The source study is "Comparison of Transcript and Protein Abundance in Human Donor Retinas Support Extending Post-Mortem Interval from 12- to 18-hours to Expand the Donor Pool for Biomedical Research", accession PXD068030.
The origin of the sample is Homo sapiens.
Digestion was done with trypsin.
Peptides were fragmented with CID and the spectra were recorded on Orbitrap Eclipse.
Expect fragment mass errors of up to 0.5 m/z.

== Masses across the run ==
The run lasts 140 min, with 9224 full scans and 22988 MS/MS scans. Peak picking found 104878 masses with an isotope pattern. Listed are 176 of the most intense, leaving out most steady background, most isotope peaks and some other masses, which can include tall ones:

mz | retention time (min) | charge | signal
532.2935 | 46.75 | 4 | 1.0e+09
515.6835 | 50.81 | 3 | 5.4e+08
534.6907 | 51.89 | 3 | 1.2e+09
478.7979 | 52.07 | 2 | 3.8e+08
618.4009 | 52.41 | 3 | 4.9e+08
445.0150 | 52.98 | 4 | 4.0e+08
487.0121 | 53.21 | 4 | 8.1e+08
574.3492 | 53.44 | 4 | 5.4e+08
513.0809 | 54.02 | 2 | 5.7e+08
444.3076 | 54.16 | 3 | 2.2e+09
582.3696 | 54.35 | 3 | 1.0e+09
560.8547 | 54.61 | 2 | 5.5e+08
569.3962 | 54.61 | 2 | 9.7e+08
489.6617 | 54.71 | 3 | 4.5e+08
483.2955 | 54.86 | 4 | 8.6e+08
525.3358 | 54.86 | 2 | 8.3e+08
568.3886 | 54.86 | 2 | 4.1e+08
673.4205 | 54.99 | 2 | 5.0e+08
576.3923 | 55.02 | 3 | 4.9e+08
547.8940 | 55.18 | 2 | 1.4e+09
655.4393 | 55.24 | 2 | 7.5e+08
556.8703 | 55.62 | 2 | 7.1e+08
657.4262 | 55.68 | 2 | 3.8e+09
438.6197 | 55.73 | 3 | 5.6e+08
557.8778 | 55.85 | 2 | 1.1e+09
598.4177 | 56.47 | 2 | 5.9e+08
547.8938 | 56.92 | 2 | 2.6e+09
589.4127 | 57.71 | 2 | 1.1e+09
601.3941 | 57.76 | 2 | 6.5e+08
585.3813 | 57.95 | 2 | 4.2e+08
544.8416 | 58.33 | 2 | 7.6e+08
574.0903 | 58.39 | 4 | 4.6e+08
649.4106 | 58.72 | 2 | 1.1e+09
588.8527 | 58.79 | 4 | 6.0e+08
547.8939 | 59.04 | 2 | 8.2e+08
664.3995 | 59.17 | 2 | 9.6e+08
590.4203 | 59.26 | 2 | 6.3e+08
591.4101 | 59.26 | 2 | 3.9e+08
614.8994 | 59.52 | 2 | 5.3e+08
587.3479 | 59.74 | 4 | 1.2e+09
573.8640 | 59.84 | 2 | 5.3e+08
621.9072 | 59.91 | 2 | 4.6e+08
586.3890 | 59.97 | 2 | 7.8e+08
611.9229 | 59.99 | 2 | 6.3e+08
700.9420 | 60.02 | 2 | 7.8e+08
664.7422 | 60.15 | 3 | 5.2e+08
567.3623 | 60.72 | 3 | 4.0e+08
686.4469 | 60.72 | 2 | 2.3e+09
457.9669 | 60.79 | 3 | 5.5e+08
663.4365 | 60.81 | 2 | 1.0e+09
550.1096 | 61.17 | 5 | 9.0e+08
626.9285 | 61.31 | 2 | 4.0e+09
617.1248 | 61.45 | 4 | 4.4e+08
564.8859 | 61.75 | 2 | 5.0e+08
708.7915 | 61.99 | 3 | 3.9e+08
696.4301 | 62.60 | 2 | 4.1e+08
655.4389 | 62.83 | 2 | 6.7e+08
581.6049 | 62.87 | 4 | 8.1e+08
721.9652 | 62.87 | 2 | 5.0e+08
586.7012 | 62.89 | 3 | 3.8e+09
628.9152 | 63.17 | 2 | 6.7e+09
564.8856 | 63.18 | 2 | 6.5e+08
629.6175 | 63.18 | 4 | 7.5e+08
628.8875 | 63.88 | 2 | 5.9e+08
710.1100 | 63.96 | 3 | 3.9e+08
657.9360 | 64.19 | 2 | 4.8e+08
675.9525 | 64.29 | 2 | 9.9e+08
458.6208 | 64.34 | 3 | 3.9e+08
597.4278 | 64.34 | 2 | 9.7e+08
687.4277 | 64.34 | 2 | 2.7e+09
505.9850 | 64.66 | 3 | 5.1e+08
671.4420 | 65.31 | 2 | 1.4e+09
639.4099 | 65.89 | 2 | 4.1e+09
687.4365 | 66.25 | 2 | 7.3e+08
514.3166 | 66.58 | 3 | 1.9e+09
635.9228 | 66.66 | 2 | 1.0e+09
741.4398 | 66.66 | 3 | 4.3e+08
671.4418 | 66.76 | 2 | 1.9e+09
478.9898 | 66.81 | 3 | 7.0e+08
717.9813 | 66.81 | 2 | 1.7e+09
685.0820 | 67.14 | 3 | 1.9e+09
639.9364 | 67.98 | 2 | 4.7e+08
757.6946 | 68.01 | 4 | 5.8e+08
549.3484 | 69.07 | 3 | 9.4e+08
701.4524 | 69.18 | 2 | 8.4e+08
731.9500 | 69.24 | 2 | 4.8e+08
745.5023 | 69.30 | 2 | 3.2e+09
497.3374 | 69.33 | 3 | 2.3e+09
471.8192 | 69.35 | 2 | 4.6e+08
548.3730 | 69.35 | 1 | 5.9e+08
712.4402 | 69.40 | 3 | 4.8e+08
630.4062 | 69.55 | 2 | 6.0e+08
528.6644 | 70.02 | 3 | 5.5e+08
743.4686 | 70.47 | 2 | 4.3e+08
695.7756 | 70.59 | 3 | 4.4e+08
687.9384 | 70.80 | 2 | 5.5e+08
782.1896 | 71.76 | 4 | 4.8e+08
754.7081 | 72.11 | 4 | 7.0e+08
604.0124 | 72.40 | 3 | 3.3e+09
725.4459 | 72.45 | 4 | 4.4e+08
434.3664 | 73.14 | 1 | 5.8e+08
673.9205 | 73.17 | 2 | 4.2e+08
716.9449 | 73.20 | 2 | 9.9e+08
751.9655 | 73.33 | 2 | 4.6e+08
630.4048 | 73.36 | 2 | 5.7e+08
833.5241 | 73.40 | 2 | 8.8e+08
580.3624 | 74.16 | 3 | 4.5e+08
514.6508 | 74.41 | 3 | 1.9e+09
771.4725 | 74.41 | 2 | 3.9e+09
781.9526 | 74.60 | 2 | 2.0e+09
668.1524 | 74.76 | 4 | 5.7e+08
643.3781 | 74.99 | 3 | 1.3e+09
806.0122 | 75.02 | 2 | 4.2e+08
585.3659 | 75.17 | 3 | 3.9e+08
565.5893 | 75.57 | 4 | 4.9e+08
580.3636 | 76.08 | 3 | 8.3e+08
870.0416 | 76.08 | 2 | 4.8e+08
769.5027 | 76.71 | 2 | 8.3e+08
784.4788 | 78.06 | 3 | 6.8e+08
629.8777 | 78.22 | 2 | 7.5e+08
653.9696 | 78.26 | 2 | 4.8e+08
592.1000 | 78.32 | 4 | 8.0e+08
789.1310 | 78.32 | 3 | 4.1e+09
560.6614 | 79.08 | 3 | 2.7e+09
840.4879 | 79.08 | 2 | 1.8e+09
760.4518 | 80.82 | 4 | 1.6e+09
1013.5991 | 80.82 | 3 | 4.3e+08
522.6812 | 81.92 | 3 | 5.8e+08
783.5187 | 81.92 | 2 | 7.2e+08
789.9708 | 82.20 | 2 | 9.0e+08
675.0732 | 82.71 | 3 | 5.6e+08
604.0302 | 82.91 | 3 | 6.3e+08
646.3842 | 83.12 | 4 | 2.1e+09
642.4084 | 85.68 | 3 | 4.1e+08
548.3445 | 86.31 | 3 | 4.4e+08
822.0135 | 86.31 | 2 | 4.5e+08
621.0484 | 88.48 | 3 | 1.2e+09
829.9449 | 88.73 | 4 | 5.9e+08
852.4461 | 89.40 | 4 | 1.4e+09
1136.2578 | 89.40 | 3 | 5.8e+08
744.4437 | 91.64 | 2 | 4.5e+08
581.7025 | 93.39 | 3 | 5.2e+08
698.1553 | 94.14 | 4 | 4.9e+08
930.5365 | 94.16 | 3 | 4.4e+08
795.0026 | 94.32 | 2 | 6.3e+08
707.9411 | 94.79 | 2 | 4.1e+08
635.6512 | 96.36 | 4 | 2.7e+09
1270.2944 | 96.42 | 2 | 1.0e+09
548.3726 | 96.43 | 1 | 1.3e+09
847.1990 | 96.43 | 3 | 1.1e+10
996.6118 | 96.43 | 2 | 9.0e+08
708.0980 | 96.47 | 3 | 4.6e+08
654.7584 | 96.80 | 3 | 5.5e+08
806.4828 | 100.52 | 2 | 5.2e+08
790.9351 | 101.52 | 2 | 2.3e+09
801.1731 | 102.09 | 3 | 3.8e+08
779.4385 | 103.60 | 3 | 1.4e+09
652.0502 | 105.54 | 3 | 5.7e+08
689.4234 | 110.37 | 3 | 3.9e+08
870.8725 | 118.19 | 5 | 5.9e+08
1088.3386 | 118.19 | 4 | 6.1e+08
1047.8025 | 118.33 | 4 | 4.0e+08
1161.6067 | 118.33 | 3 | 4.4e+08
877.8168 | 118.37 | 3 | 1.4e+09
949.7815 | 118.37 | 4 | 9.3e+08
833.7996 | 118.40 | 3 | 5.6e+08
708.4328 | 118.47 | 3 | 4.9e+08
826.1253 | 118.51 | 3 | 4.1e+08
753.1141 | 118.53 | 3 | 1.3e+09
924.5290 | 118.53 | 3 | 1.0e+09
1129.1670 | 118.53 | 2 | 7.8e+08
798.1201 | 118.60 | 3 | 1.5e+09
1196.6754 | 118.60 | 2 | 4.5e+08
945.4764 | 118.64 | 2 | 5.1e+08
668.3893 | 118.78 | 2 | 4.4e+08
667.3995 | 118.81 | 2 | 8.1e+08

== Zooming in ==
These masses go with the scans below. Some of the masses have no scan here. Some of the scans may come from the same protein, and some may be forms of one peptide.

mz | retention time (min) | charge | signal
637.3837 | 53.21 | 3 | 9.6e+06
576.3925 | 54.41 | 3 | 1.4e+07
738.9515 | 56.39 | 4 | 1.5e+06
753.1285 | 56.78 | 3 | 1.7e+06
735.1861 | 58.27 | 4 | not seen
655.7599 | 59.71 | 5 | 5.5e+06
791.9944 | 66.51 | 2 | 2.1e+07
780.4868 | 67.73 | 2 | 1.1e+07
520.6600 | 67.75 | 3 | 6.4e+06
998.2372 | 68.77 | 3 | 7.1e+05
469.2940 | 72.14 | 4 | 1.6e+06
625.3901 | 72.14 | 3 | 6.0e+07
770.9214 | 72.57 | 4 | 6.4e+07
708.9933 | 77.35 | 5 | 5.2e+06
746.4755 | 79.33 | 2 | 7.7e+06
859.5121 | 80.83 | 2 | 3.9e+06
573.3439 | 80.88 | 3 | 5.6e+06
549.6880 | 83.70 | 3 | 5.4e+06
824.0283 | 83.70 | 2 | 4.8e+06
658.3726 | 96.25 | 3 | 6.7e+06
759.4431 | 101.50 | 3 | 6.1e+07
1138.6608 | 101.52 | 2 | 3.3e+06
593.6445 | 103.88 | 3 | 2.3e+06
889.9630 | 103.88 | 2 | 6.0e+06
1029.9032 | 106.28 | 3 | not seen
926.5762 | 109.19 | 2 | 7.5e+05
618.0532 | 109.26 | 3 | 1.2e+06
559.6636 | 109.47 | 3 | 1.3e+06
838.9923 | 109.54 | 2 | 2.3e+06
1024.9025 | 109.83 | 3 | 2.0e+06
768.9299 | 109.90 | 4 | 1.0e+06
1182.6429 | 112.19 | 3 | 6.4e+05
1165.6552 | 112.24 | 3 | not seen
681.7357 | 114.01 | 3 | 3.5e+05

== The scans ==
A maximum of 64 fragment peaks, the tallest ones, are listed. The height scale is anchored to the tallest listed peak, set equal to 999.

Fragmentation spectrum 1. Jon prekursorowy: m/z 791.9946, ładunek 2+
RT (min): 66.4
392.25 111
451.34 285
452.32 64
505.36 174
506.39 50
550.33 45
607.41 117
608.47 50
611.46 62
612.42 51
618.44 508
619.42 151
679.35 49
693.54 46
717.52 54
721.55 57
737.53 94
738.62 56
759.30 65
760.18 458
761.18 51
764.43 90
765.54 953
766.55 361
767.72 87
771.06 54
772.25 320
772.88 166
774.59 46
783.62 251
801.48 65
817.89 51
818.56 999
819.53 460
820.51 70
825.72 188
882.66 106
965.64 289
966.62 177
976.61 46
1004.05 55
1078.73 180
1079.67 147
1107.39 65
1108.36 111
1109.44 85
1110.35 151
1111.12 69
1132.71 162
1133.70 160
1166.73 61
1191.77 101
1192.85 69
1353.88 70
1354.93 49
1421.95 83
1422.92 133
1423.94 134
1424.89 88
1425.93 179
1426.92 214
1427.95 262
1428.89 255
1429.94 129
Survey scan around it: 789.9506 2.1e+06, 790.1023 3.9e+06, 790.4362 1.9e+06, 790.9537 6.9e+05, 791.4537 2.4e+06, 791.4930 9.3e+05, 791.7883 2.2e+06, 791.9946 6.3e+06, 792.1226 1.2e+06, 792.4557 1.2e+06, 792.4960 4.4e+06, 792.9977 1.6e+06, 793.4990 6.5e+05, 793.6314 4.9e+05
Ion assignments: 451.34 = y1 +K[+304.2071] | 550.33 = y2 +V | 607.41 = y3 +G | 721.55 = y4 +N | 818.56 = y5 +P | 965.64 = y6 +F | 1078.73 = y7 +L | 1191.77 = y8 +I | 392.25 = b1 +[+304.2071]-S | 505.36 = b2 +I | 618.44 = b3 +L | 765.54 = b4 +F | 976.61 = b6 +PN | 1132.71 = b8 +GV | 801.48 = y5-NH3 | 737.53 = a4 | 452.32 = y1 iso1 | 506.39 = b2 iso1 | 608.47 = y3 iso1 | 619.42 = b3 iso1 | 766.55 = b4 iso1 | 819.53 = y5 iso1 | 966.62 = y6 iso1 | 1079.67 = y7 iso1 | 1192.85 = y8 iso1
Candidate sequences:
1) [+304.2071]-SILFPNGVK[+304.2071] - 99%
From: Interphotoreceptor matrix proteoglycan 2 (IMPG2, Q9BZV3)

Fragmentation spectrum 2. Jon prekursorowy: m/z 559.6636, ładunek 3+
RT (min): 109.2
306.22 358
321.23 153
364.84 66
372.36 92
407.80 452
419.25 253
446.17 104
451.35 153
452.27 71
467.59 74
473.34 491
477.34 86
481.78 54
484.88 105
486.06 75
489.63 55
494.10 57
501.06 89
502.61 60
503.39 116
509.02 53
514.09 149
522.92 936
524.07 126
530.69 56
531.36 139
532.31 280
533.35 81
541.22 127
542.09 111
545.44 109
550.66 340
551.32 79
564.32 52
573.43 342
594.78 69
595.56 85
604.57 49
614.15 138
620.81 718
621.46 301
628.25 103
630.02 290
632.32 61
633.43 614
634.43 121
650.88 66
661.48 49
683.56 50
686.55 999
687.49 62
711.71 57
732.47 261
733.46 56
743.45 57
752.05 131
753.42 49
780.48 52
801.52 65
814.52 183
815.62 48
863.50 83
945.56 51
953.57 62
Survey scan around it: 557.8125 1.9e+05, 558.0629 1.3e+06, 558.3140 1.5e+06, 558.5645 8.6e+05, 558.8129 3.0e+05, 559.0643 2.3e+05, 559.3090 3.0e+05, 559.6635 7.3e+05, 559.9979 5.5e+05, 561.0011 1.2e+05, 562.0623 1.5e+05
Ion assignments: 306.22 = y2 +MR | 419.25 = y3 +L | 532.31 = y4 +I | 633.43 = y5 +T | 732.47 = y6 +V | 863.50 = y7 +M | 743.45 = b4 | 372.36 = b4²⁺ | 814.52 = b5 +A | 407.80 = b5²⁺ | 945.56 = b6 +M | 473.34 = b6²⁺ | 522.92 = b7²⁺ +V | 573.43 = b8²⁺ +T | 630.02 = b9²⁺ +I | 686.55 = b10²⁺ +L | 752.05 = b11²⁺ +M | 564.32 = b8-H2O²⁺ | 620.81 = b9-H2O²⁺ | 533.35 = y4 iso1 | 634.43 = y5 iso1 | 733.46 = y6 iso1 | 815.62 = b5 iso1
Candidate sequences:
1) [+304.2071]-LPVEAMVTILMR - 99%
From: ATPase WRNIP1 (WRNIP1, Q96S55)

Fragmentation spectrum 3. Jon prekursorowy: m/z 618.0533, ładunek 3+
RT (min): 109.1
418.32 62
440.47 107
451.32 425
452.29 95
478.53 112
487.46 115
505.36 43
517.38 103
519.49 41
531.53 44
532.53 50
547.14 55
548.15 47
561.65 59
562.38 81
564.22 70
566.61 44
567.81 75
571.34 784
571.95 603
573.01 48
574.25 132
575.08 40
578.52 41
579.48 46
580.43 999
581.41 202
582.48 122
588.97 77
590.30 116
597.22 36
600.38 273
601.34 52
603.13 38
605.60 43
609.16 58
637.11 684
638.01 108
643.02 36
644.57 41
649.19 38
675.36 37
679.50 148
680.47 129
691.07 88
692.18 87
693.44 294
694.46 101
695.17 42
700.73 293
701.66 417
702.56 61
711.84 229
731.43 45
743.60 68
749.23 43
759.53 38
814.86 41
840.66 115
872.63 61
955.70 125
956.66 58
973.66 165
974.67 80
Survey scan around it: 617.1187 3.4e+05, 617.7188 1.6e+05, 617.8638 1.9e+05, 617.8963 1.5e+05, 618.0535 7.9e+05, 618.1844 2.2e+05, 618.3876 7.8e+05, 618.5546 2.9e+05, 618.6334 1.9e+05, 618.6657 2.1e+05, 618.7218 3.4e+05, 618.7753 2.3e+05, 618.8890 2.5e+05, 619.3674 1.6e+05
Ion assignments: 451.32 = y1 +K[+304.2071] | 693.44 = y3 +LE | 440.47 = y4²⁺ +W | 418.32 = b1 +[+304.2071]-L | 531.53 = b2 +L | 644.57 = b3 +L | 759.53 = b4 +D | 872.63 = b5 +L | 973.66 = b6 +T | 487.46 = b6²⁺ | 637.11 = b8²⁺ +WL | 701.66 = b9²⁺ +E | 562.38 = y2-H2O | 478.53 = b6-H2O²⁺ | 571.34 = b7-H2O²⁺ | 580.43 = y2 or b7²⁺ | 452.29 = y1 iso1 | 694.46 = y3 iso1 | 974.67 = b6 iso1
Candidate sequences:
1) [+304.2071]-LLLDLTWLEK[+304.2071] - 99%
From: NADH-ubiquinone oxidoreductase chain 5 (MT-ND5, P03915)

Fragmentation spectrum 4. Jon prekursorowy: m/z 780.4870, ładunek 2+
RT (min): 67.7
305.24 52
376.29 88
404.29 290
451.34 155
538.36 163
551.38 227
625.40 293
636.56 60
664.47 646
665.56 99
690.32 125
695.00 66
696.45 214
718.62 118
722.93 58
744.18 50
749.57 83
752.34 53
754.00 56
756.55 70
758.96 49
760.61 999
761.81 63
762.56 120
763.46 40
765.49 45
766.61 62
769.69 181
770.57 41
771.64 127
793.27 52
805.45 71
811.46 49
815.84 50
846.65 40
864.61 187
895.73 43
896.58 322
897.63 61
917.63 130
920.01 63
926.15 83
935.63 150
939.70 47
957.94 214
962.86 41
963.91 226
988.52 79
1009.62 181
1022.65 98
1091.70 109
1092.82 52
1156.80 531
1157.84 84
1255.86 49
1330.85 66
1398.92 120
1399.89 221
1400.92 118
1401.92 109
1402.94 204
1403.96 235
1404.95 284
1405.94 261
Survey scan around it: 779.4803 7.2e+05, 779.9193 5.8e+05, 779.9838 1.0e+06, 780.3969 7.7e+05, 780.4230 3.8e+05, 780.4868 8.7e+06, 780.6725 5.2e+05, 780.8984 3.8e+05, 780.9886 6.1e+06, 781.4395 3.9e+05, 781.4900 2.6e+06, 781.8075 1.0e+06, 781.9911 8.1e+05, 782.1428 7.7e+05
Ion assignments: 451.34 = y1 +K[+304.2071] | 538.36 = y2 +S | 625.40 = y3 +S | 696.45 = y4 +A | 896.58 = y6 +IS | 1009.62 = y7 +L | 1156.80 = y8 +F | 404.29 = b1 +[+304.2071]-V | 551.38 = b2 +F | 664.47 = b3 +L | 864.61 = b5 +IS | 935.63 = b6 +A | 1022.65 = b7 +S | 765.49 = y5-H2O | 846.65 = b5-H2O | 917.63 = b6-H2O | 1091.70 = b8-H2O | 376.29 = a1 | 636.56 = a3 | 749.57 = a4 | 771.64 = p-H2O²⁺ | 665.56 = b3 iso1 | 897.63 = y6 iso1 | 1092.82 = b8-H2O iso1 | 1157.84 = y8 iso1
Candidate sequences:
1) [+304.2071]-VFLISASSK[+304.2071] - 99%
From: Ran-binding protein 3 (RANBP3, Q9H6Z4)

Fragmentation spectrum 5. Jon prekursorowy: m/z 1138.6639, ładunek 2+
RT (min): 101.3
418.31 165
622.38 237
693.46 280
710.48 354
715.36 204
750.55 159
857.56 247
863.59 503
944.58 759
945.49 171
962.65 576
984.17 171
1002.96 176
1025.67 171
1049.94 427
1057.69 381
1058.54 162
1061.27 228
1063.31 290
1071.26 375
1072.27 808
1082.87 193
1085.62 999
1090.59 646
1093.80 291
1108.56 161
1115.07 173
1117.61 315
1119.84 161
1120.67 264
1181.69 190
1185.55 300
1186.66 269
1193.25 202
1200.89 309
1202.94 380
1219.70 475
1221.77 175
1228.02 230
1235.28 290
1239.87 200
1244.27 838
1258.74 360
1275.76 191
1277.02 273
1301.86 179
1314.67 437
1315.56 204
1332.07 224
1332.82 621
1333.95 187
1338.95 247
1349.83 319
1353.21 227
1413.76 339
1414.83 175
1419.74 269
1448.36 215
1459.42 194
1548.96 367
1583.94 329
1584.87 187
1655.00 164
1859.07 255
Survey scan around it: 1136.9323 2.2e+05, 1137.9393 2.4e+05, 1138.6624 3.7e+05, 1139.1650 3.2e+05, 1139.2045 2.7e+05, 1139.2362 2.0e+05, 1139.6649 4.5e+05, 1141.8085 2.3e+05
Ion assignments: 710.48 = y4 | 857.56 = y5 +F | 944.58 = y6 +S | 1057.69 = y7 +I | 1186.66 = y8 +E | 1314.67 = y9 +Q | 1413.76 = y10 +V | 1583.94 = y12 +GL | 1655.00 = y13 +A | 1859.07 = y15 +GF | 418.31 = b1 +[+304.2071]-L | 622.38 = b3 +GF | 693.46 = b4 +A | 750.55 = b5 +G | 863.59 = b6 +L | 962.65 = b7 +V | 1090.59 = b8 +Q | 1219.70 = b9 +E | 1332.82 = b10 +I | 1419.74 = b11 +S | 1548.96 = b12-H2O | 945.49 = y6 iso1 | 1058.54 = y7 iso1 | 1315.56 = y9 iso1 | 1333.95 = b10 iso1 | 1414.83 = y10 iso1 | 1584.87 = y12 iso1
Candidate sequences:
1) [+304.2071]-LGFAGLVQEISFGTTK[+304.2071] - 99%
From: T-complex protein 1 subunit epsilon (CCT5, P48643)

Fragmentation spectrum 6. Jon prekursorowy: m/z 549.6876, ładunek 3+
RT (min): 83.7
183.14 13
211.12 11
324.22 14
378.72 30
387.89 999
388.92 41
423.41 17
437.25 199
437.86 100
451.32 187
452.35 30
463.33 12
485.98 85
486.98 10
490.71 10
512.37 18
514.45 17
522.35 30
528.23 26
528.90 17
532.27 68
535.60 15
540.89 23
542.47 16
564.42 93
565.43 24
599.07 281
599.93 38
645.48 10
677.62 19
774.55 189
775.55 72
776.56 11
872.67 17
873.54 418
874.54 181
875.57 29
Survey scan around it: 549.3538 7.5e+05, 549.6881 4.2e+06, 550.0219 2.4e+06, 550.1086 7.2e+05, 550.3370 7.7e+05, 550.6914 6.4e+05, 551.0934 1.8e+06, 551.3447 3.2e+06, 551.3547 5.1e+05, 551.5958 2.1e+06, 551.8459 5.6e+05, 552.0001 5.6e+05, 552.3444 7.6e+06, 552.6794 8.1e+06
Ion assignments: 451.32 = y1 +K[+304.2071] | 564.42 = y2 +L | 485.98 = b6²⁺ | 599.07 = b8²⁺ +IL | 387.89 = y4²⁺ or b4²⁺ | 437.25 = b5²⁺ or y5²⁺ | 774.55 = y4 or b4 | 873.54 = b5 or y5 | 452.35 = y1 iso1 | 565.43 = y2 iso1
Candidate sequences:
1) [+304.2071]-SVPWVPILK[+304.2071] - 98%
From: Sialin (SLC17A5, Q9NRA2)

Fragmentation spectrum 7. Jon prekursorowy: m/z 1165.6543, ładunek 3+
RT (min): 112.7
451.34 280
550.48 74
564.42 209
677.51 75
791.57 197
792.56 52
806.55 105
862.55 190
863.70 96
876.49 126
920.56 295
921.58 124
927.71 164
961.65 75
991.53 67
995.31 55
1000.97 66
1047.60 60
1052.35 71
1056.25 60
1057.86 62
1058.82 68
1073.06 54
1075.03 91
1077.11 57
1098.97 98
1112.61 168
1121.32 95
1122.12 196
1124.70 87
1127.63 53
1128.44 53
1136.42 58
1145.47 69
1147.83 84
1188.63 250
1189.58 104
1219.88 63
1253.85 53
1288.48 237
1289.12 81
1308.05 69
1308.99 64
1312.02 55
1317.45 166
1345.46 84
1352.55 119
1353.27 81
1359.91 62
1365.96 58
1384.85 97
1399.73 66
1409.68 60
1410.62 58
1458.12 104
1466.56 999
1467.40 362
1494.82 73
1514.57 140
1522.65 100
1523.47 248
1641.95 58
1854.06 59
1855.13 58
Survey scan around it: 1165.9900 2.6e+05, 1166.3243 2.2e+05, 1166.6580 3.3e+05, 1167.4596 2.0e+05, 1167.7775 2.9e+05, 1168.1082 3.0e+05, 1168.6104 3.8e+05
Ion assignments: 451.34 = y1 +K[+304.2071] | 564.42 = y2 +L | 677.51 = y3 +L | 791.57 = y4 +N | 862.55 = y5 +A | 961.65 = y6 +V | 1124.70 = y7 +Y | 1253.85 = y8 +E | 1494.82 = y10 +LQ | 1641.95 = y11 +F | 1056.25 = y15²⁺ | 1288.48 = y20²⁺ | 1345.46 = y21²⁺ +N | 806.55 = b5 | 920.56 = b6 +N | 1188.63 = b9 +PGN | 1384.85 = b11 +PV | 1854.06 = b15 | 927.71 = b15²⁺ | 1000.97 = b16²⁺ +F | 1057.86 = b17²⁺ +L | 1317.45 = b21²⁺ | 1352.55 = b22²⁺ +A | 1409.68 = b23²⁺ +N | 1466.56 = b24²⁺ +L | 1522.65 = b25²⁺ +L | 1112.61 = b18-H2O²⁺ | 792.56 = y4 iso1 | 863.70 = y5 iso1 | 921.58 = b6 iso1 | 1189.58 = b9 iso1 | 1855.13 = b15 iso1
Candidate sequences:
1) [+304.2071]-ISTSLNPGNPVNNQIFLQEYVANLLK[+304.2071] - 99%
From: Exportin-1 (XPO1, O14980)

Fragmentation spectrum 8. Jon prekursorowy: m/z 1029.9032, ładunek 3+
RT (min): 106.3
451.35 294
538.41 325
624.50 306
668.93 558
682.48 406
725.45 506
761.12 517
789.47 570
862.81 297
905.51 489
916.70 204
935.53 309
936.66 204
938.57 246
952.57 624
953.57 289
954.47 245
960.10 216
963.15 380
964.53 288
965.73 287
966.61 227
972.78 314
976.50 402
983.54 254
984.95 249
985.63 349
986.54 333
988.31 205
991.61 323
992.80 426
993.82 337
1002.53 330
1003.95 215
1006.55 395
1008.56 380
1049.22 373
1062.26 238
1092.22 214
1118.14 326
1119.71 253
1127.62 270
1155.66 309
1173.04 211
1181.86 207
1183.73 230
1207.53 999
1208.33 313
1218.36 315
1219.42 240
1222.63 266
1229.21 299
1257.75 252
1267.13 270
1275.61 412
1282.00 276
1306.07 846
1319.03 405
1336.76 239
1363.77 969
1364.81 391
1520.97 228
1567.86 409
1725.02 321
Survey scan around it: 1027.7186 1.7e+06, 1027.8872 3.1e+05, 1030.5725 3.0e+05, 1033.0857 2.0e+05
Ion assignments: 451.35 = y1 +K[+304.2071] | 538.41 = y2 +S | 905.51 = y5 +GFY | 1006.55 = y6 +T | 1119.71 = y7 +L | 1363.77 = y9 +PF | 682.48 = y9²⁺ | 1567.86 = y11 +GM[+15.9949] | 1008.56 = b7 | 1336.76 = b11 | 725.45 = b12²⁺ +L | 1520.97 = b13 +A | 761.12 = b13²⁺ | 789.47 = b14²⁺ +G | 1725.02 = b15 +M[+15.9949] | 862.81 = b15²⁺ | 984.95 = b17²⁺ +PF | 1092.22 = b19²⁺ +LT | 1275.61 = b22²⁺ +GFY | 1319.03 = b23²⁺ +S | 1267.13 = b22-H2O²⁺ or b22-NH3²⁺ | 1364.81 = y9 iso1
Candidate sequences:
1) [+304.2071]-TSTSLTIGSLALAGM[+15.9949]PFLTGFYSK[+304.2071] - 90%
From: NADH-ubiquinone oxidoreductase chain 5 (MT-ND5, P03915)

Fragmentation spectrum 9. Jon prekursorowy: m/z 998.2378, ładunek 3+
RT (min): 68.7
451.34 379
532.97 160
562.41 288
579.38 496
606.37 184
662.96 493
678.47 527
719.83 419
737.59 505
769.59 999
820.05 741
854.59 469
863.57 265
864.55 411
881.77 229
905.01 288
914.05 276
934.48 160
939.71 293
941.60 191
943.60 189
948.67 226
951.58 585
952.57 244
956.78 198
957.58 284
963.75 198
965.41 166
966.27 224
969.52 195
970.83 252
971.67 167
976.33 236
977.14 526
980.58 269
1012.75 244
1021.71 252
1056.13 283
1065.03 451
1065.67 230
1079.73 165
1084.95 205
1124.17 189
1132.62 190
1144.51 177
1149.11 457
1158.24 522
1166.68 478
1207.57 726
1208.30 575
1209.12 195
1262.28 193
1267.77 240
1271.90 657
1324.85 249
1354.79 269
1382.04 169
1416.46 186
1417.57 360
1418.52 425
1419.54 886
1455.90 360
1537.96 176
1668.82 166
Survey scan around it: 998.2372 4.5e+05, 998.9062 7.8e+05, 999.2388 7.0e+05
Ion assignments: 451.34 = y1 +K[+304.2071] | 579.38 = y2 +Q | 678.47 = y3 +V | 864.55 = y4 +W | 951.58 = y5 +S | 1079.73 = y6 +Q | 1166.68 = y7 +S | 1267.77 = y8 +T | 1354.79 = y9 +S | 1455.90 = y10 +T | 1668.82 = y13 +GGV | 965.41 = y15²⁺ +FI | 737.59 = b1 +[+304.2071]-K[+304.2071] | 532.97 = b4²⁺ +PTE | 606.37 = b5²⁺ +F | 1324.85 = b6 +I | 662.96 = b6²⁺ | 1537.96 = b9 +GGV | 769.59 = b9²⁺ | 820.05 = b10²⁺ +T | 863.57 = b11²⁺ +S | 914.05 = b12²⁺ +T | 957.58 = b13²⁺ +S | 1021.71 = b14²⁺ +Q | 1065.03 = b15²⁺ +S | 1158.24 = b16²⁺ +W | 1207.57 = b17²⁺ +V | 1271.90 = b18²⁺ +Q | 562.41 = y2-NH3 | 934.48 = y5-NH3 | 854.59 = b11-H2O²⁺ | 905.01 = b12-H2O²⁺ | 948.67 = b13-H2O²⁺ | 1012.75 = b14-H2O²⁺ | 1056.13 = b15-H2O²⁺ | 1149.11 = b16-H2O²⁺ | 952.57 = y5 iso1
Candidate sequences:
1) [+304.2071]-K[+304.2071]PTEFIGGVTSTSQSWVQK[+304.2071] - 99%
From: Band 4.1-like protein 3 (EPB41L3, Q9Y2J2)

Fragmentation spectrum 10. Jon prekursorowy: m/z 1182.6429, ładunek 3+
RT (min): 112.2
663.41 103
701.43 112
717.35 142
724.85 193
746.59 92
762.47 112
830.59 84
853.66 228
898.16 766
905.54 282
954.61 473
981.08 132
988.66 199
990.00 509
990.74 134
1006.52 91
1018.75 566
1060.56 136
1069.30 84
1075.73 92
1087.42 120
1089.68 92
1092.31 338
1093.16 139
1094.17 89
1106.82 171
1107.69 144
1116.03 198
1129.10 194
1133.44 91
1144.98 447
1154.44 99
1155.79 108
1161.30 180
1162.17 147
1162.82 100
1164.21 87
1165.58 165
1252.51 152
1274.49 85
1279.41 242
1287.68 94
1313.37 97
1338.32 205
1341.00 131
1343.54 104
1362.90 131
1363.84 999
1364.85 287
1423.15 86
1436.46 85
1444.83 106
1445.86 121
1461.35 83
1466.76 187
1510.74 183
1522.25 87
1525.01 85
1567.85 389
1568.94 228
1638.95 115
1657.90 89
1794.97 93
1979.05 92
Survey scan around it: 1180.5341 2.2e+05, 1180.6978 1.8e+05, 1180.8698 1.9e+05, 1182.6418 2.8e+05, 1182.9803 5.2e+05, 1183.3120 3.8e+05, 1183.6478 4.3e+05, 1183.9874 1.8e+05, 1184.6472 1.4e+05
Relative to scan 8, this peptide measures about 458.22 Da heavier. The peaks in common include that scan's y5, y6, y9 and y11. Moved by the same mass, divided by the ion's charge: scan 8's b7 to 1466.76 (b11 here), b11 to 1794.97 (b15 here), b12²⁺ to 954.61 (b16²⁺ here), b13 to 1979.05 (b17 here), b13²⁺ to 990.00 (b17²⁺ here).
Ion assignments: 701.43 = y3 +YSK[+304.2071] | 905.54 = y5 +GF | 1006.52 = y6 +T | 1363.84 = y9 +PFL | 1510.74 = y10 +M[+15.9949] | 1567.85 = y11 +G | 1638.95 = y12 +A | 1466.76 = b11 | 1794.97 = b15 | 898.16 = b15²⁺ | 954.61 = b16²⁺ +L | 1979.05 = b17 +A | 990.00 = b17²⁺ | 1018.75 = b18²⁺ +G | 1092.31 = b19²⁺ +M[+15.9949] | 1423.15 = b25²⁺ | 853.66 = b14-H2O²⁺ | 981.08 = b17-H2O²⁺ | 1364.85 = y9 iso1 | 1568.94 = y11 iso1
Candidate sequences:
1) [+304.2071]-TM[+15.9949]PLTSTSLTIGSLALAGM[+15.9949]PFLTGFYSK[+304.2071] - 90%
From: NADH-ubiquinone oxidoreductase chain 5 (MT-ND5, P03915)

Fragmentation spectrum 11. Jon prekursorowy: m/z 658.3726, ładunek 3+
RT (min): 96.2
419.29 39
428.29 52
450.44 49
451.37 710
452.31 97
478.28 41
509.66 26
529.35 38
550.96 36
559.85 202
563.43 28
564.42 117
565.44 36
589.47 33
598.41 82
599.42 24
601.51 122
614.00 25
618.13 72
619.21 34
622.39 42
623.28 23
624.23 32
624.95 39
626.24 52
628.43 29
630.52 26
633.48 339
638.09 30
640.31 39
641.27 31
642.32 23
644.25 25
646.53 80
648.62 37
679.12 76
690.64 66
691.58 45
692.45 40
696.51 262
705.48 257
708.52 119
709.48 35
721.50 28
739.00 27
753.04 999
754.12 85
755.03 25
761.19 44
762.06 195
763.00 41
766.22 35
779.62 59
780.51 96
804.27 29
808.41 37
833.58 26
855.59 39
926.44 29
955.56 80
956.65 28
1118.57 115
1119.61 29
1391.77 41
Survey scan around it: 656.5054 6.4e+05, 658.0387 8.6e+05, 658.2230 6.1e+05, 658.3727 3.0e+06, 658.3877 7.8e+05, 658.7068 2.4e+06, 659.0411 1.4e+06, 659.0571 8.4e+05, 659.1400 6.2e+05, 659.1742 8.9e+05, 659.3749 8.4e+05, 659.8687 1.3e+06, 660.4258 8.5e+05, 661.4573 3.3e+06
Ion assignments: 451.37 = y1 +K[+304.2071] | 564.42 = y2 +L | 708.52 = y4 +GS | 855.59 = y5 +F | 428.29 = y5²⁺ | 640.31 = y8²⁺ +NFY | 808.41 = b4 | 955.56 = b5 +F | 478.28 = b5²⁺ | 1118.57 = b6 +Y | 559.85 = b6²⁺ | 633.48 = b7²⁺ +F | 762.06 = b10²⁺ +GSL | 753.04 = b10-H2O²⁺ | 780.51 = a4 | 696.51 = b9-H2O²⁺ or y9-NH3²⁺ | 452.31 = y1 iso1 | 709.48 = y4 iso1 | 956.65 = b5 iso1 | 1119.61 = b6 iso1
Candidate sequences:
1) [+304.2071]-LFENFYFGSLK[+304.2071] - 99%
From: Isoform 2 of Activating signal cointegrator 1 complex subunit 1 (ASCC1, Q8N9N2-2)

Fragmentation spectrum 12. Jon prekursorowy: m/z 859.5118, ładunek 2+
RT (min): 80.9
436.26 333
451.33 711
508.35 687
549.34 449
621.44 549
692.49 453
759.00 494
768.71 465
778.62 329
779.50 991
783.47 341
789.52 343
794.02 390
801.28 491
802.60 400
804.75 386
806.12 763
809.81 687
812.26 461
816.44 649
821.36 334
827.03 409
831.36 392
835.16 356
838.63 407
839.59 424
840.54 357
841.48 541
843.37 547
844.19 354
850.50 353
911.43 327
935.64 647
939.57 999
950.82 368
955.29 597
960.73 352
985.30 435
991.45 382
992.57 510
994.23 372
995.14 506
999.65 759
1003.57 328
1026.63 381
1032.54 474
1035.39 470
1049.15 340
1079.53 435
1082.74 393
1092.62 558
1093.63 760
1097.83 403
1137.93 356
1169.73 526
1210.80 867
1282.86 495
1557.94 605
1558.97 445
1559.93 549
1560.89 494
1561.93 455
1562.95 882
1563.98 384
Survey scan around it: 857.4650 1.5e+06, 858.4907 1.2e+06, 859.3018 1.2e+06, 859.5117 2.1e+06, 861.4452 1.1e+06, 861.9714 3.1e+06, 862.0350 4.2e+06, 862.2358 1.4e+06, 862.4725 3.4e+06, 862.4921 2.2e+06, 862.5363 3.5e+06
Ion assignments: 451.33 = y1 +K[+304.2071] | 508.35 = y2 +G | 621.44 = y3 +L | 692.49 = y4 +A | 779.50 = y5 +S | 935.64 = y7 +GV | 1082.74 = y8 +F | 1169.73 = y9 +S | 1282.86 = y10 +L | 436.26 = b1 +[+304.2071]-M | 549.34 = b2 +L | 783.47 = b4 +SF | 939.57 = b6 +GV | 1026.63 = b7 +S | 1210.80 = b9 +AL | 850.50 = p-H2O²⁺
Candidate sequences:
1) [+304.2071]-MLSFGVSALGK[+304.2071] - 99%
From: Protein AHNAK2 (AHNAK2, Q8IVF2)

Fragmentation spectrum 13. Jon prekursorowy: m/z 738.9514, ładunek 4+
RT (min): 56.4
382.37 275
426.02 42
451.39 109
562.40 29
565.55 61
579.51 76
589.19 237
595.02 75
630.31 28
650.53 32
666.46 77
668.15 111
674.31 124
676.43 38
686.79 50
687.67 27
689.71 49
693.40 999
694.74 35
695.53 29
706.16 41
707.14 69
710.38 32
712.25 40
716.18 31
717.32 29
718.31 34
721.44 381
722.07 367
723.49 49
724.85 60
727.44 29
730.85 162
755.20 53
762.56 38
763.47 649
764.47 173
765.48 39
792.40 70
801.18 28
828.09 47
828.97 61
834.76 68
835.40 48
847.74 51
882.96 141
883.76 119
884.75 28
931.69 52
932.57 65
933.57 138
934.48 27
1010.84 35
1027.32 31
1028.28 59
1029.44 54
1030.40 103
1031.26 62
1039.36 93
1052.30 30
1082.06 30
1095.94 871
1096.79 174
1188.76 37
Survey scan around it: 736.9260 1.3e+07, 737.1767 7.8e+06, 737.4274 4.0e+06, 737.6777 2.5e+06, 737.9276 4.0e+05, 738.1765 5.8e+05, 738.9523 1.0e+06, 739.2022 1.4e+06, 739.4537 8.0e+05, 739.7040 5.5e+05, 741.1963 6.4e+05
Ion assignments: 451.39 = y1 +K[+304.2071] | 579.51 = y2 +Q | 666.46 = y3 +S | 763.47 = y4 +P | 382.37 = y4²⁺ | 933.57 = y6 +GL | 1188.76 = y9 +PSA | 1052.30 = y18²⁺ | 882.96 = b11²⁺ | 589.19 = b11³⁺ | 931.69 = b12²⁺ +P | 1010.84 = b14²⁺ +SA | 674.31 = b14³⁺ | 1039.36 = b15²⁺ +G | 693.40 = b15³⁺ | 1095.94 = b16²⁺ +L | 730.85 = b16³⁺ | 562.40 = y2-NH3 | 1030.40 = b15-H2O²⁺ | 764.47 = y4 iso1 | 934.48 = y6 iso1
Candidate sequences:
1) [+304.2071]-LK[+304.2071]PPTLIHGQAPSAGLPSQK[+304.2071] - 99%
From: Ran-binding protein 3 (RANBP3, Q9H6Z4)

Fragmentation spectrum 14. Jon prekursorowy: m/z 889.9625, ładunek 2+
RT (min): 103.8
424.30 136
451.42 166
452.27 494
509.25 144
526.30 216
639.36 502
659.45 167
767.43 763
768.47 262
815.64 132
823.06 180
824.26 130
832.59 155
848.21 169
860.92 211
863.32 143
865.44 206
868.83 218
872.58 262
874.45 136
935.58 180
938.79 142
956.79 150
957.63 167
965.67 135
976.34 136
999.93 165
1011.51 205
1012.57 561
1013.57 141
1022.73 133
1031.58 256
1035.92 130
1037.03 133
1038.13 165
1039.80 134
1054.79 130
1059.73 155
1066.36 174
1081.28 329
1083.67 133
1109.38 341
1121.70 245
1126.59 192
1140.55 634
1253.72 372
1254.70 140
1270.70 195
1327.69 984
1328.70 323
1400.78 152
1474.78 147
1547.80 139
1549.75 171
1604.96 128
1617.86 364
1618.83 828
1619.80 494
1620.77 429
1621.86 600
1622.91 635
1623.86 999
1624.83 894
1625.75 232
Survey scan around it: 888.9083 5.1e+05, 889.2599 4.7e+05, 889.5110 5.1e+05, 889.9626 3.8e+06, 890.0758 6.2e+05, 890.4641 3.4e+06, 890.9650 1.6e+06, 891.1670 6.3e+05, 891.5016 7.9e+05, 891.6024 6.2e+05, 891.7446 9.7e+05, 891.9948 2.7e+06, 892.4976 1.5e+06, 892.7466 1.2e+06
Ion assignments: 526.30 = y4 | 639.36 = y5 +I | 768.47 = y6 +E | 1012.57 = y8 +PF | 1126.59 = y9 +N | 1270.70 = y11 +GS | 1327.69 = y12 +G | 452.27 = b1 +[+304.2071]-F | 767.43 = b5 | 1011.51 = b7 +PF | 1140.55 = b8 +E | 1253.72 = b9 +I | 1400.78 = b10 +F | 1547.80 = b11 +F | 1604.96 = b12 +G | 424.30 = a1 | 509.25 = b2 or y4-NH3 | 1013.57 = y8 iso1 | 1254.70 = b9 iso1 | 1328.70 = y12 iso1
Candidate sequences:
1) [+304.2071]-FGGSNPFEIFFGR - 99%
From: DnaJ homolog subfamily B member 4 (DNAJB4, Q9UDY4)

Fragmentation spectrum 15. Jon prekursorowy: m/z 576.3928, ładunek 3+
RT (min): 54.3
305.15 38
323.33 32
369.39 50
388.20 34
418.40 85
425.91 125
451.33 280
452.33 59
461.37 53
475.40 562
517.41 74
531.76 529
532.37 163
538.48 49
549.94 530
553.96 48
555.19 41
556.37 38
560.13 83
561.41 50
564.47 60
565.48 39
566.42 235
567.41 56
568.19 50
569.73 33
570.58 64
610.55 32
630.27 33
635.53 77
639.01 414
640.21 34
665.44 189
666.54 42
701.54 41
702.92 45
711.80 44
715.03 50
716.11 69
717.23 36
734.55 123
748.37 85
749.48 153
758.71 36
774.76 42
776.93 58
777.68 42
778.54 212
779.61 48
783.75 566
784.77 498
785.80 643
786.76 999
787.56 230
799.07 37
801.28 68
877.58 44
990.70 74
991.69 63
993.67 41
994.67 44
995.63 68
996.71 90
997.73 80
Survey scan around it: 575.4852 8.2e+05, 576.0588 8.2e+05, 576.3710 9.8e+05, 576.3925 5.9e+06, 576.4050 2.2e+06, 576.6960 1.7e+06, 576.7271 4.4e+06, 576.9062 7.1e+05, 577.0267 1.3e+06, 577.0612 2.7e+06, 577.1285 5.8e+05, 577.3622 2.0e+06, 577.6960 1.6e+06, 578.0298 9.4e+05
Ion assignments: 451.33 = y1 +K[+304.2071] | 566.42 = y2 +D | 665.44 = y3 +V | 778.54 = y4 +L | 877.58 = y5 +V | 990.70 = y6 +L | 425.91 = b2²⁺ +[+304.2071]-K[+304.2071]L | 475.40 = b3²⁺ +V | 531.76 = b4²⁺ +L | 639.01 = b6²⁺ +VD | 452.33 = y1 iso1 | 567.41 = y2 iso1 | 666.54 = y3 iso1 | 779.61 = y4 iso1
Candidate sequences:
1) [+304.2071]-K[+304.2071]LVLVDK[+304.2071] - 99%
From: Interphotoreceptor matrix proteoglycan 2 (IMPG2, Q9BZV3)

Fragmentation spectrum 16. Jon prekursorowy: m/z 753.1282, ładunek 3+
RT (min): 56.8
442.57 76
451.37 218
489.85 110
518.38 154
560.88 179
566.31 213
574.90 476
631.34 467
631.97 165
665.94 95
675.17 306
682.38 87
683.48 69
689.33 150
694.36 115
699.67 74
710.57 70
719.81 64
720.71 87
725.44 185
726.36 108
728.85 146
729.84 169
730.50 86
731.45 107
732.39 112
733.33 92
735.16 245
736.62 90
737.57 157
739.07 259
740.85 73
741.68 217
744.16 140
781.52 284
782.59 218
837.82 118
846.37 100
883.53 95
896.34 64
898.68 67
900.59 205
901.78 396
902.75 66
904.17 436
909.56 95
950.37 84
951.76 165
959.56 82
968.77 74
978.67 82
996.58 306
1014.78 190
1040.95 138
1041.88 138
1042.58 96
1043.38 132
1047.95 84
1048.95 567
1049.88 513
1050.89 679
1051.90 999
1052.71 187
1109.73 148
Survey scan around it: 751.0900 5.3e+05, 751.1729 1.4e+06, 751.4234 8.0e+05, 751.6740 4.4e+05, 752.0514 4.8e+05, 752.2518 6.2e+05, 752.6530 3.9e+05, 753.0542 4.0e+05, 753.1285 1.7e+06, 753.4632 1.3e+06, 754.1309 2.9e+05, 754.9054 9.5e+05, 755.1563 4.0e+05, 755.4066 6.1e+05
Ion assignments: 451.37 = y1 +K[+304.2071] | 566.31 = y2 +D | 694.36 = y3 +Q | 781.52 = y4 +S | 909.56 = y5 +Q | 996.58 = y6 +S | 1109.73 = y7 +L | 737.57 = b1 +[+304.2071]-K[+304.2071] | 978.67 = b3 +LQ | 518.38 = b4²⁺ +G | 574.90 = b5²⁺ +I | 631.34 = b6²⁺ +L | 675.17 = b7²⁺ +S | 739.07 = b8²⁺ +Q | 904.17 = b11²⁺ +SQD | 489.85 = b3²⁺ or y6-H2O²⁺
Candidate sequences:
1) [+304.2071]-K[+304.2071]LQGILSQSQDK[+304.2071] - 99%
From: Golgin subfamily A member 4 (GOLGA4, Q13439)

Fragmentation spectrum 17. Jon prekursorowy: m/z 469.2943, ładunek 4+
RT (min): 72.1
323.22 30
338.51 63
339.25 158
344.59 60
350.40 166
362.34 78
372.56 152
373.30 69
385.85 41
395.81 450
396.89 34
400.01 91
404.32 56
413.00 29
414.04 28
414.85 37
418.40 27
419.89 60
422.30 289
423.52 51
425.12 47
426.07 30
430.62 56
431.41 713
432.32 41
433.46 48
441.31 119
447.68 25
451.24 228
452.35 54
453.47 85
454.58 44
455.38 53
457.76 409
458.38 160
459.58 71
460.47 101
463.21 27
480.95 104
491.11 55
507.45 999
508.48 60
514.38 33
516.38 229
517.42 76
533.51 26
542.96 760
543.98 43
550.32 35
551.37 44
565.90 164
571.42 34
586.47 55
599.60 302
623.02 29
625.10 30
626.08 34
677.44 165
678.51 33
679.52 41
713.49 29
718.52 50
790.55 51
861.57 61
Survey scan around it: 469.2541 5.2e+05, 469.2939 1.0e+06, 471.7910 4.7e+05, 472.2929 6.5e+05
Ion assignments: 451.24 = y1 +K[+304.2071] | 422.30 = y5²⁺ | 457.76 = y6²⁺ +A | 507.45 = y7²⁺ +V | 542.96 = y8²⁺ +A | 599.60 = y9²⁺ +L | 400.01 = y9³⁺ | 453.47 = y10³⁺ +C[+57.0215] | 404.32 = b1 +[+304.2071]-V | 677.44 = b3 +LC[+57.0215] | 790.55 = b4 +L | 395.81 = b4²⁺ | 861.57 = b5 +A | 431.41 = b5²⁺ | 480.95 = b6²⁺ +V | 516.38 = b7²⁺ +A | 565.90 = b8²⁺ +V | 452.35 = y1 iso1 | 678.51 = b3 iso1
Candidate sequences:
1) [+304.2071]-VLC[+57.0215]LAVAVGHVK[+304.2071] - 99%
From: Large ribosomal subunit protein uL1 (RPL10A, P62906)

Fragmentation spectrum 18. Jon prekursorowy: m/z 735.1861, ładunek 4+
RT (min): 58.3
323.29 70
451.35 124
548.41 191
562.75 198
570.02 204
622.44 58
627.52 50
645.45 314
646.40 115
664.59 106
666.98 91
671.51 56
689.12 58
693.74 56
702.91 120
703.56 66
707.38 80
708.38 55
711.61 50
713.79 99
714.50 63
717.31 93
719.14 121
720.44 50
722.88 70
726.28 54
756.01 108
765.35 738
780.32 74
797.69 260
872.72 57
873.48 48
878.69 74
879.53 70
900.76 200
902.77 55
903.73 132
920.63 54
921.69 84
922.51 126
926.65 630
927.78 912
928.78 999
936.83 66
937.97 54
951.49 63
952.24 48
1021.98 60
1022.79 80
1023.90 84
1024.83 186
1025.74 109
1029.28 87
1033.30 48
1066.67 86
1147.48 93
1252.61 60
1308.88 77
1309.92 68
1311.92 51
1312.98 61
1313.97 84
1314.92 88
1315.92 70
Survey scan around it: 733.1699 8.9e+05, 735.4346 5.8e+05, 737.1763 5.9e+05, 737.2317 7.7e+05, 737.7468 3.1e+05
Ion assignments: 451.35 = y1 +K[+304.2071] | 548.41 = y2 +P | 562.75 = y7³⁺ | 1033.30 = y10²⁺ +YTD | 1252.61 = b8 | 900.76 = b10²⁺ +K[+304.2071]D | 797.69 = b13³⁺ +TGK[+304.2071]
Candidate sequences:
1) [+304.2071]-PMINLYTDK[+304.2071]DTGK[+304.2071]PK[+304.2071] - 99%
From: TATA-binding protein-associated factor 2N (TAF15, Q92804)

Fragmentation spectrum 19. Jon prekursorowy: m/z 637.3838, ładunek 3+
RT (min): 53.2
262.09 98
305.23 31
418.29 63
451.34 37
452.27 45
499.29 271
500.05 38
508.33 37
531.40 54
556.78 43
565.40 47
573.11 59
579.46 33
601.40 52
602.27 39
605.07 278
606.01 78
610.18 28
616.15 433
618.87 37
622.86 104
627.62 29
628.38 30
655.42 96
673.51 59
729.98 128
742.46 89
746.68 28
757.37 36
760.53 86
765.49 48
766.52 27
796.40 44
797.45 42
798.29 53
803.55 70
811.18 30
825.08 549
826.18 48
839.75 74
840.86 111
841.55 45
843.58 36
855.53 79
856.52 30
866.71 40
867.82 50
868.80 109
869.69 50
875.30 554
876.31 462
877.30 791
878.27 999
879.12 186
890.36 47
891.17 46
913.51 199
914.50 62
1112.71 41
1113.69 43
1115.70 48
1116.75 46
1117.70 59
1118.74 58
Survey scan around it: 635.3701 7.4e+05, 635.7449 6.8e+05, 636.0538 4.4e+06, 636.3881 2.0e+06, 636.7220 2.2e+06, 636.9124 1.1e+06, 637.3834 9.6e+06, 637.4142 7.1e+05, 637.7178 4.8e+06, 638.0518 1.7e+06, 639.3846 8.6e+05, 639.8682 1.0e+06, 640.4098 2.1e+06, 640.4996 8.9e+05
Ion assignments: 262.09 = y2 +SR | 601.40 = y5 +PLE | 913.51 = y8 +PNT | 673.51 = y9²⁺ +K[+304.2071] | 729.98 = y10²⁺ +L | 452.27 = b1 +[+304.2071]-F | 565.40 = b2 +L | 499.29 = b3²⁺ +K[+304.2071] | 605.07 = b5²⁺ +PN | 655.42 = b6²⁺ +T | 760.53 = b8²⁺ +PL | 825.08 = b9²⁺ +E | 868.80 = b10²⁺ +S | 914.50 = y8 iso1
Candidate sequences:
1) [+304.2071]-FLK[+304.2071]PNTPLESR - 99%
From: ELMO domain-containing protein 1 (ELMOD1, Q8N336)

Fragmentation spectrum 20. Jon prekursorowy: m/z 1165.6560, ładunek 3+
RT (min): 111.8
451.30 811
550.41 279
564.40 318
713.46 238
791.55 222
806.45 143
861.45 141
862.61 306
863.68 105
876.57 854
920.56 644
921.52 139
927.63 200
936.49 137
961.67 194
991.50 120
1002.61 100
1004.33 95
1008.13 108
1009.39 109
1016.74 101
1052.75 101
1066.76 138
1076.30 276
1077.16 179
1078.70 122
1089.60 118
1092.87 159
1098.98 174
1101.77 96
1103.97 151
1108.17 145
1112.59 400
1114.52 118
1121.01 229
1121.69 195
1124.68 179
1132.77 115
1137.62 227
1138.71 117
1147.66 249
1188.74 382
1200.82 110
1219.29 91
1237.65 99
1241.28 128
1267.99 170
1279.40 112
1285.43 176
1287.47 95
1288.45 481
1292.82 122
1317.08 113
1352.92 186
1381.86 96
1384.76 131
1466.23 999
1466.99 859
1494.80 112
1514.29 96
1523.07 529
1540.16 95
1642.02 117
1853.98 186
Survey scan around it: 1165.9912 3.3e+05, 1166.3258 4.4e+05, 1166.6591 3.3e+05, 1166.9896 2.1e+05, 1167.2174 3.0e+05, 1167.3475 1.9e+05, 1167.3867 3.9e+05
The same precursor as scan 7. Shared peaks include that scan's y2, y4, y5, y6, y7, y10, y11 and y20²⁺.
Ion assignments: 451.30 = y1 +K[+304.2071] | 564.40 = y2 +L | 791.55 = y4 +NL | 862.61 = y5 +A | 961.67 = y6 +V | 1124.68 = y7 +Y | 1381.86 = y9 +QE | 1494.80 = y10 +L | 1642.02 = y11 +F | 1288.45 = y20²⁺ | 806.45 = b5 | 920.56 = b6 +N | 1188.74 = b9 +PGN | 1384.76 = b11 +PV | 1853.98 = b15 | 927.63 = b15²⁺ | 1121.69 = b18²⁺ +FLQ | 1267.99 = b20²⁺ +EY | 1317.08 = b21²⁺ +V | 1352.92 = b22²⁺ +A | 1466.23 = b24²⁺ +NL | 1523.07 = b25²⁺ +L | 1279.40 = y20-H2O²⁺ | 1112.59 = b18-H2O²⁺ | 863.68 = y5 iso1 | 921.52 = b6 iso1
Candidate sequences:
1) [+304.2071]-ISTSLNPGNPVNNQIFLQEYVANLLK[+304.2071] - 99%
From: Exportin-1 (XPO1, O14980)

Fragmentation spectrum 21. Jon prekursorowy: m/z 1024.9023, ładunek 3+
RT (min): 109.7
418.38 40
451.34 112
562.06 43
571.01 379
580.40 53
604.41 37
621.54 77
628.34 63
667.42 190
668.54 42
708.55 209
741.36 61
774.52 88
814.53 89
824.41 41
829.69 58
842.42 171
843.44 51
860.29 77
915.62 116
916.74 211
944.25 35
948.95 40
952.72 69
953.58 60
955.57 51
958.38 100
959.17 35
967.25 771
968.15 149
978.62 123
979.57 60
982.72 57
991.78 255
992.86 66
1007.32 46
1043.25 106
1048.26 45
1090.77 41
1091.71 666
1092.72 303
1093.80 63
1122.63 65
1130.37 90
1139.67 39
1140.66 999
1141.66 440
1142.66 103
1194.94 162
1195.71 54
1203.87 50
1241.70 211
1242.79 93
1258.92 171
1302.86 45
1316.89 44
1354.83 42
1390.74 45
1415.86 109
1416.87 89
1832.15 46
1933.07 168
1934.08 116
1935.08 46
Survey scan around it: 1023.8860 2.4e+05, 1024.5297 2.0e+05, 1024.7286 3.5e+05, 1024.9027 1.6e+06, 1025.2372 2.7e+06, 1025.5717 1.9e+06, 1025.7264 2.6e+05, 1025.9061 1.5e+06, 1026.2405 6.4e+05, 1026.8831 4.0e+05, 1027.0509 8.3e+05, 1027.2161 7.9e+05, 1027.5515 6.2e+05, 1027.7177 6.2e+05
Ion assignments: 451.34 = y1 +K[+304.2071] | 580.40 = y2 +E | 667.42 = y3 +S | 814.53 = y4 +F | 915.62 = y5 +T | 1140.66 = y7 +PQ | 571.01 = y7²⁺ | 1241.70 = y8 +T | 621.54 = y8²⁺ | 1354.83 = y9 +L | 829.69 = y12²⁺ +STD | 991.78 = y15²⁺ +PQV | 1048.26 = y16²⁺ +L | 418.38 = b1 +[+304.2071]-I | 604.41 = b2 +W | 774.52 = b4 +GL | 978.62 = b6 +GF | 1091.71 = b7 +L | 1316.89 = b9 +PQ | 1415.86 = b10 +V | 708.55 = b10²⁺ | 860.29 = b13²⁺ +STD | 1832.15 = b14 +L | 916.74 = b14²⁺ | 1933.07 = b15 +T | 967.25 = b15²⁺ | 1130.37 = b18²⁺ +PQT | 1203.87 = b19²⁺ +F | 1122.63 = y7-H2O | 982.72 = y15-H2O²⁺ | 1194.94 = b19-H2O²⁺ | 1302.86 = b21-H2O²⁺ | 668.54 = y3 iso1 | 979.57 = b6 iso1 | 1092.72 = b7 iso1 | 1141.66 = y7 iso1 | 1242.79 = y8 iso1 | 1416.87 = b10 iso1 | 1934.08 = b15 iso1
Candidate sequences:
1) [+304.2071]-IWGLGFLPQVSTDLTPQTFSEK[+304.2071] - 99%
From: DnaJ homolog subfamily C member 10 (DNAJC10, Q8IXB1)

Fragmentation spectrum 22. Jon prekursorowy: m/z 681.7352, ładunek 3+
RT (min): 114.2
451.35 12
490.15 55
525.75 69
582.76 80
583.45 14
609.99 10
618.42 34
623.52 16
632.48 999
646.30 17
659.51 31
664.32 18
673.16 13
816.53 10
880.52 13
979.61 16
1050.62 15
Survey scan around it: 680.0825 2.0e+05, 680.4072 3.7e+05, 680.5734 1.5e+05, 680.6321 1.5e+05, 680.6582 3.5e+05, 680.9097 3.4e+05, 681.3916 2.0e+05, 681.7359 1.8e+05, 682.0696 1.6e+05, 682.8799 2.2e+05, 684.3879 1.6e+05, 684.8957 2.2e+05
Ion assignments: 451.35 = y1 +K[+304.2071] | 979.61 = y6 | 490.15 = y6²⁺ | 525.75 = y7²⁺ +A | 582.76 = y8²⁺ +L | 618.42 = b3 +[+304.2071]-ALE | 880.52 = b5 +DF | 632.48 = b9²⁺
Candidate sequences:
1) [+304.2071]-ALEDFLASLRTAK[+304.2071] - 75%

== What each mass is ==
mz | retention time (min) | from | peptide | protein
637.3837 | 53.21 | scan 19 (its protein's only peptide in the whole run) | [+304.2071]-FLK[+304.2071]PNTPLESR | ELMOD1 (rests on one peptide)
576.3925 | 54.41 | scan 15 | [+304.2071]-K[+304.2071]LVLVDK[+304.2071] | IMPG2
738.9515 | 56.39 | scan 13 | [+304.2071]-LK[+304.2071]PPTLIHGQAPSAGLPSQK[+304.2071] | RANBP3
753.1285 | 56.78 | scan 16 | [+304.2071]-K[+304.2071]LQGILSQSQDK[+304.2071] | GOLGA4
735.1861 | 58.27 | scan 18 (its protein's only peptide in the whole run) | [+304.2071]-PMINLYTDK[+304.2071]DTGK[+304.2071]PK[+304.2071] | TAF15 (rests on one peptide)
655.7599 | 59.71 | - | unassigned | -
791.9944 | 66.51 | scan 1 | [+304.2071]-SILFPNGVK[+304.2071] | IMPG2
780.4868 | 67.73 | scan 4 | [+304.2071]-VFLISASSK[+304.2071] | RANBP3
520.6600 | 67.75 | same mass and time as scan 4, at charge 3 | [+304.2071]-VFLISASSK[+304.2071] | RANBP3
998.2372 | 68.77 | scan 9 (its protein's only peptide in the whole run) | [+304.2071]-K[+304.2071]PTEFIGGVTSTSQSWVQK[+304.2071] | EPB41L3 (rests on one peptide)
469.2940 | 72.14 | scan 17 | [+304.2071]-VLC[+57.0215]LAVAVGHVK[+304.2071] | RPL10A
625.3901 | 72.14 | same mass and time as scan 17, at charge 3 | [+304.2071]-VLC[+57.0215]LAVAVGHVK[+304.2071] | RPL10A
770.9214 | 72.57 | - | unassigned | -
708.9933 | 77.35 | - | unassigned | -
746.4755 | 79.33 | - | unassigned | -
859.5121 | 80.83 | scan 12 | [+304.2071]-MLSFGVSALGK[+304.2071] | AHNAK2
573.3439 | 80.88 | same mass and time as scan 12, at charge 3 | [+304.2071]-MLSFGVSALGK[+304.2071] | AHNAK2
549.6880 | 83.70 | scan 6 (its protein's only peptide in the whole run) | [+304.2071]-SVPWVPILK[+304.2071] | SLC17A5 (rests on one peptide)
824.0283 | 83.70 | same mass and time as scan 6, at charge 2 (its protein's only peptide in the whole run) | [+304.2071]-SVPWVPILK[+304.2071] | SLC17A5 (rests on one peptide)
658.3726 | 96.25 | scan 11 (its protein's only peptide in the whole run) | [+304.2071]-LFENFYFGSLK[+304.2071] | ASCC1 (rests on one peptide)
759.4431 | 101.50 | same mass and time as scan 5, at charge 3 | [+304.2071]-LGFAGLVQEISFGTTK[+304.2071] | CCT5
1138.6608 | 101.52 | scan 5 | [+304.2071]-LGFAGLVQEISFGTTK[+304.2071] | CCT5
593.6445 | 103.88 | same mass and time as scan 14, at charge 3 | [+304.2071]-FGGSNPFEIFFGR | DNAJB4
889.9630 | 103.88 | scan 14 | [+304.2071]-FGGSNPFEIFFGR | DNAJB4
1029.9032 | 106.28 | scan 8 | [+304.2071]-TSTSLTIGSLALAGM[+15.9949]PFLTGFYSK[+304.2071] | MT-ND5
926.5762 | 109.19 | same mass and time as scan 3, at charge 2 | [+304.2071]-LLLDLTWLEK[+304.2071] | MT-ND5
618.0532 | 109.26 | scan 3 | [+304.2071]-LLLDLTWLEK[+304.2071] | MT-ND5
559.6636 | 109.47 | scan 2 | [+304.2071]-LPVEAMVTILMR | WRNIP1
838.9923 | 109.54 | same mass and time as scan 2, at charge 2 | [+304.2071]-LPVEAMVTILMR | WRNIP1
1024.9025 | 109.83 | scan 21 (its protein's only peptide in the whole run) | [+304.2071]-IWGLGFLPQVSTDLTPQTFSEK[+304.2071] | DNAJC10 (rests on one peptide)
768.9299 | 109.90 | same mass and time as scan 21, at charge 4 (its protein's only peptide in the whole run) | [+304.2071]-IWGLGFLPQVSTDLTPQTFSEK[+304.2071] | DNAJC10 (rests on one peptide)
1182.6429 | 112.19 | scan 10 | [+304.2071]-TM[+15.9949]PLTSTSLTIGSLALAGM[+15.9949]PFLTGFYSK[+304.2071] | MT-ND5
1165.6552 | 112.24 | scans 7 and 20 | [+304.2071]-ISTSLNPGNPVNNQIFLQEYVANLLK[+304.2071] | XPO1
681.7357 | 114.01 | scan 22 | [+304.2071]-ALEDFLASLRTAK[+304.2071] (uncertain) | -

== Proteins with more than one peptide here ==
- Scans 1 and 15: 2 peptides of Interphotoreceptor matrix proteoglycan 2 (IMPG2, Q9BZV3). These scans cover residues 82-90 and 648-654 of its 1241 residues.
- Scans 3, 8 and 10: 3 peptides of NADH-ubiquinone oxidoreductase chain 5 (MT-ND5, P03915). These scans cover residues 365-392 and 551-560 of its 603 residues.
- Scans 4 and 13: 2 peptides of Ran-binding protein 3 (RANBP3, Q9H6Z4). These scans cover residues 144-163 and 487-495 of its 567 residues.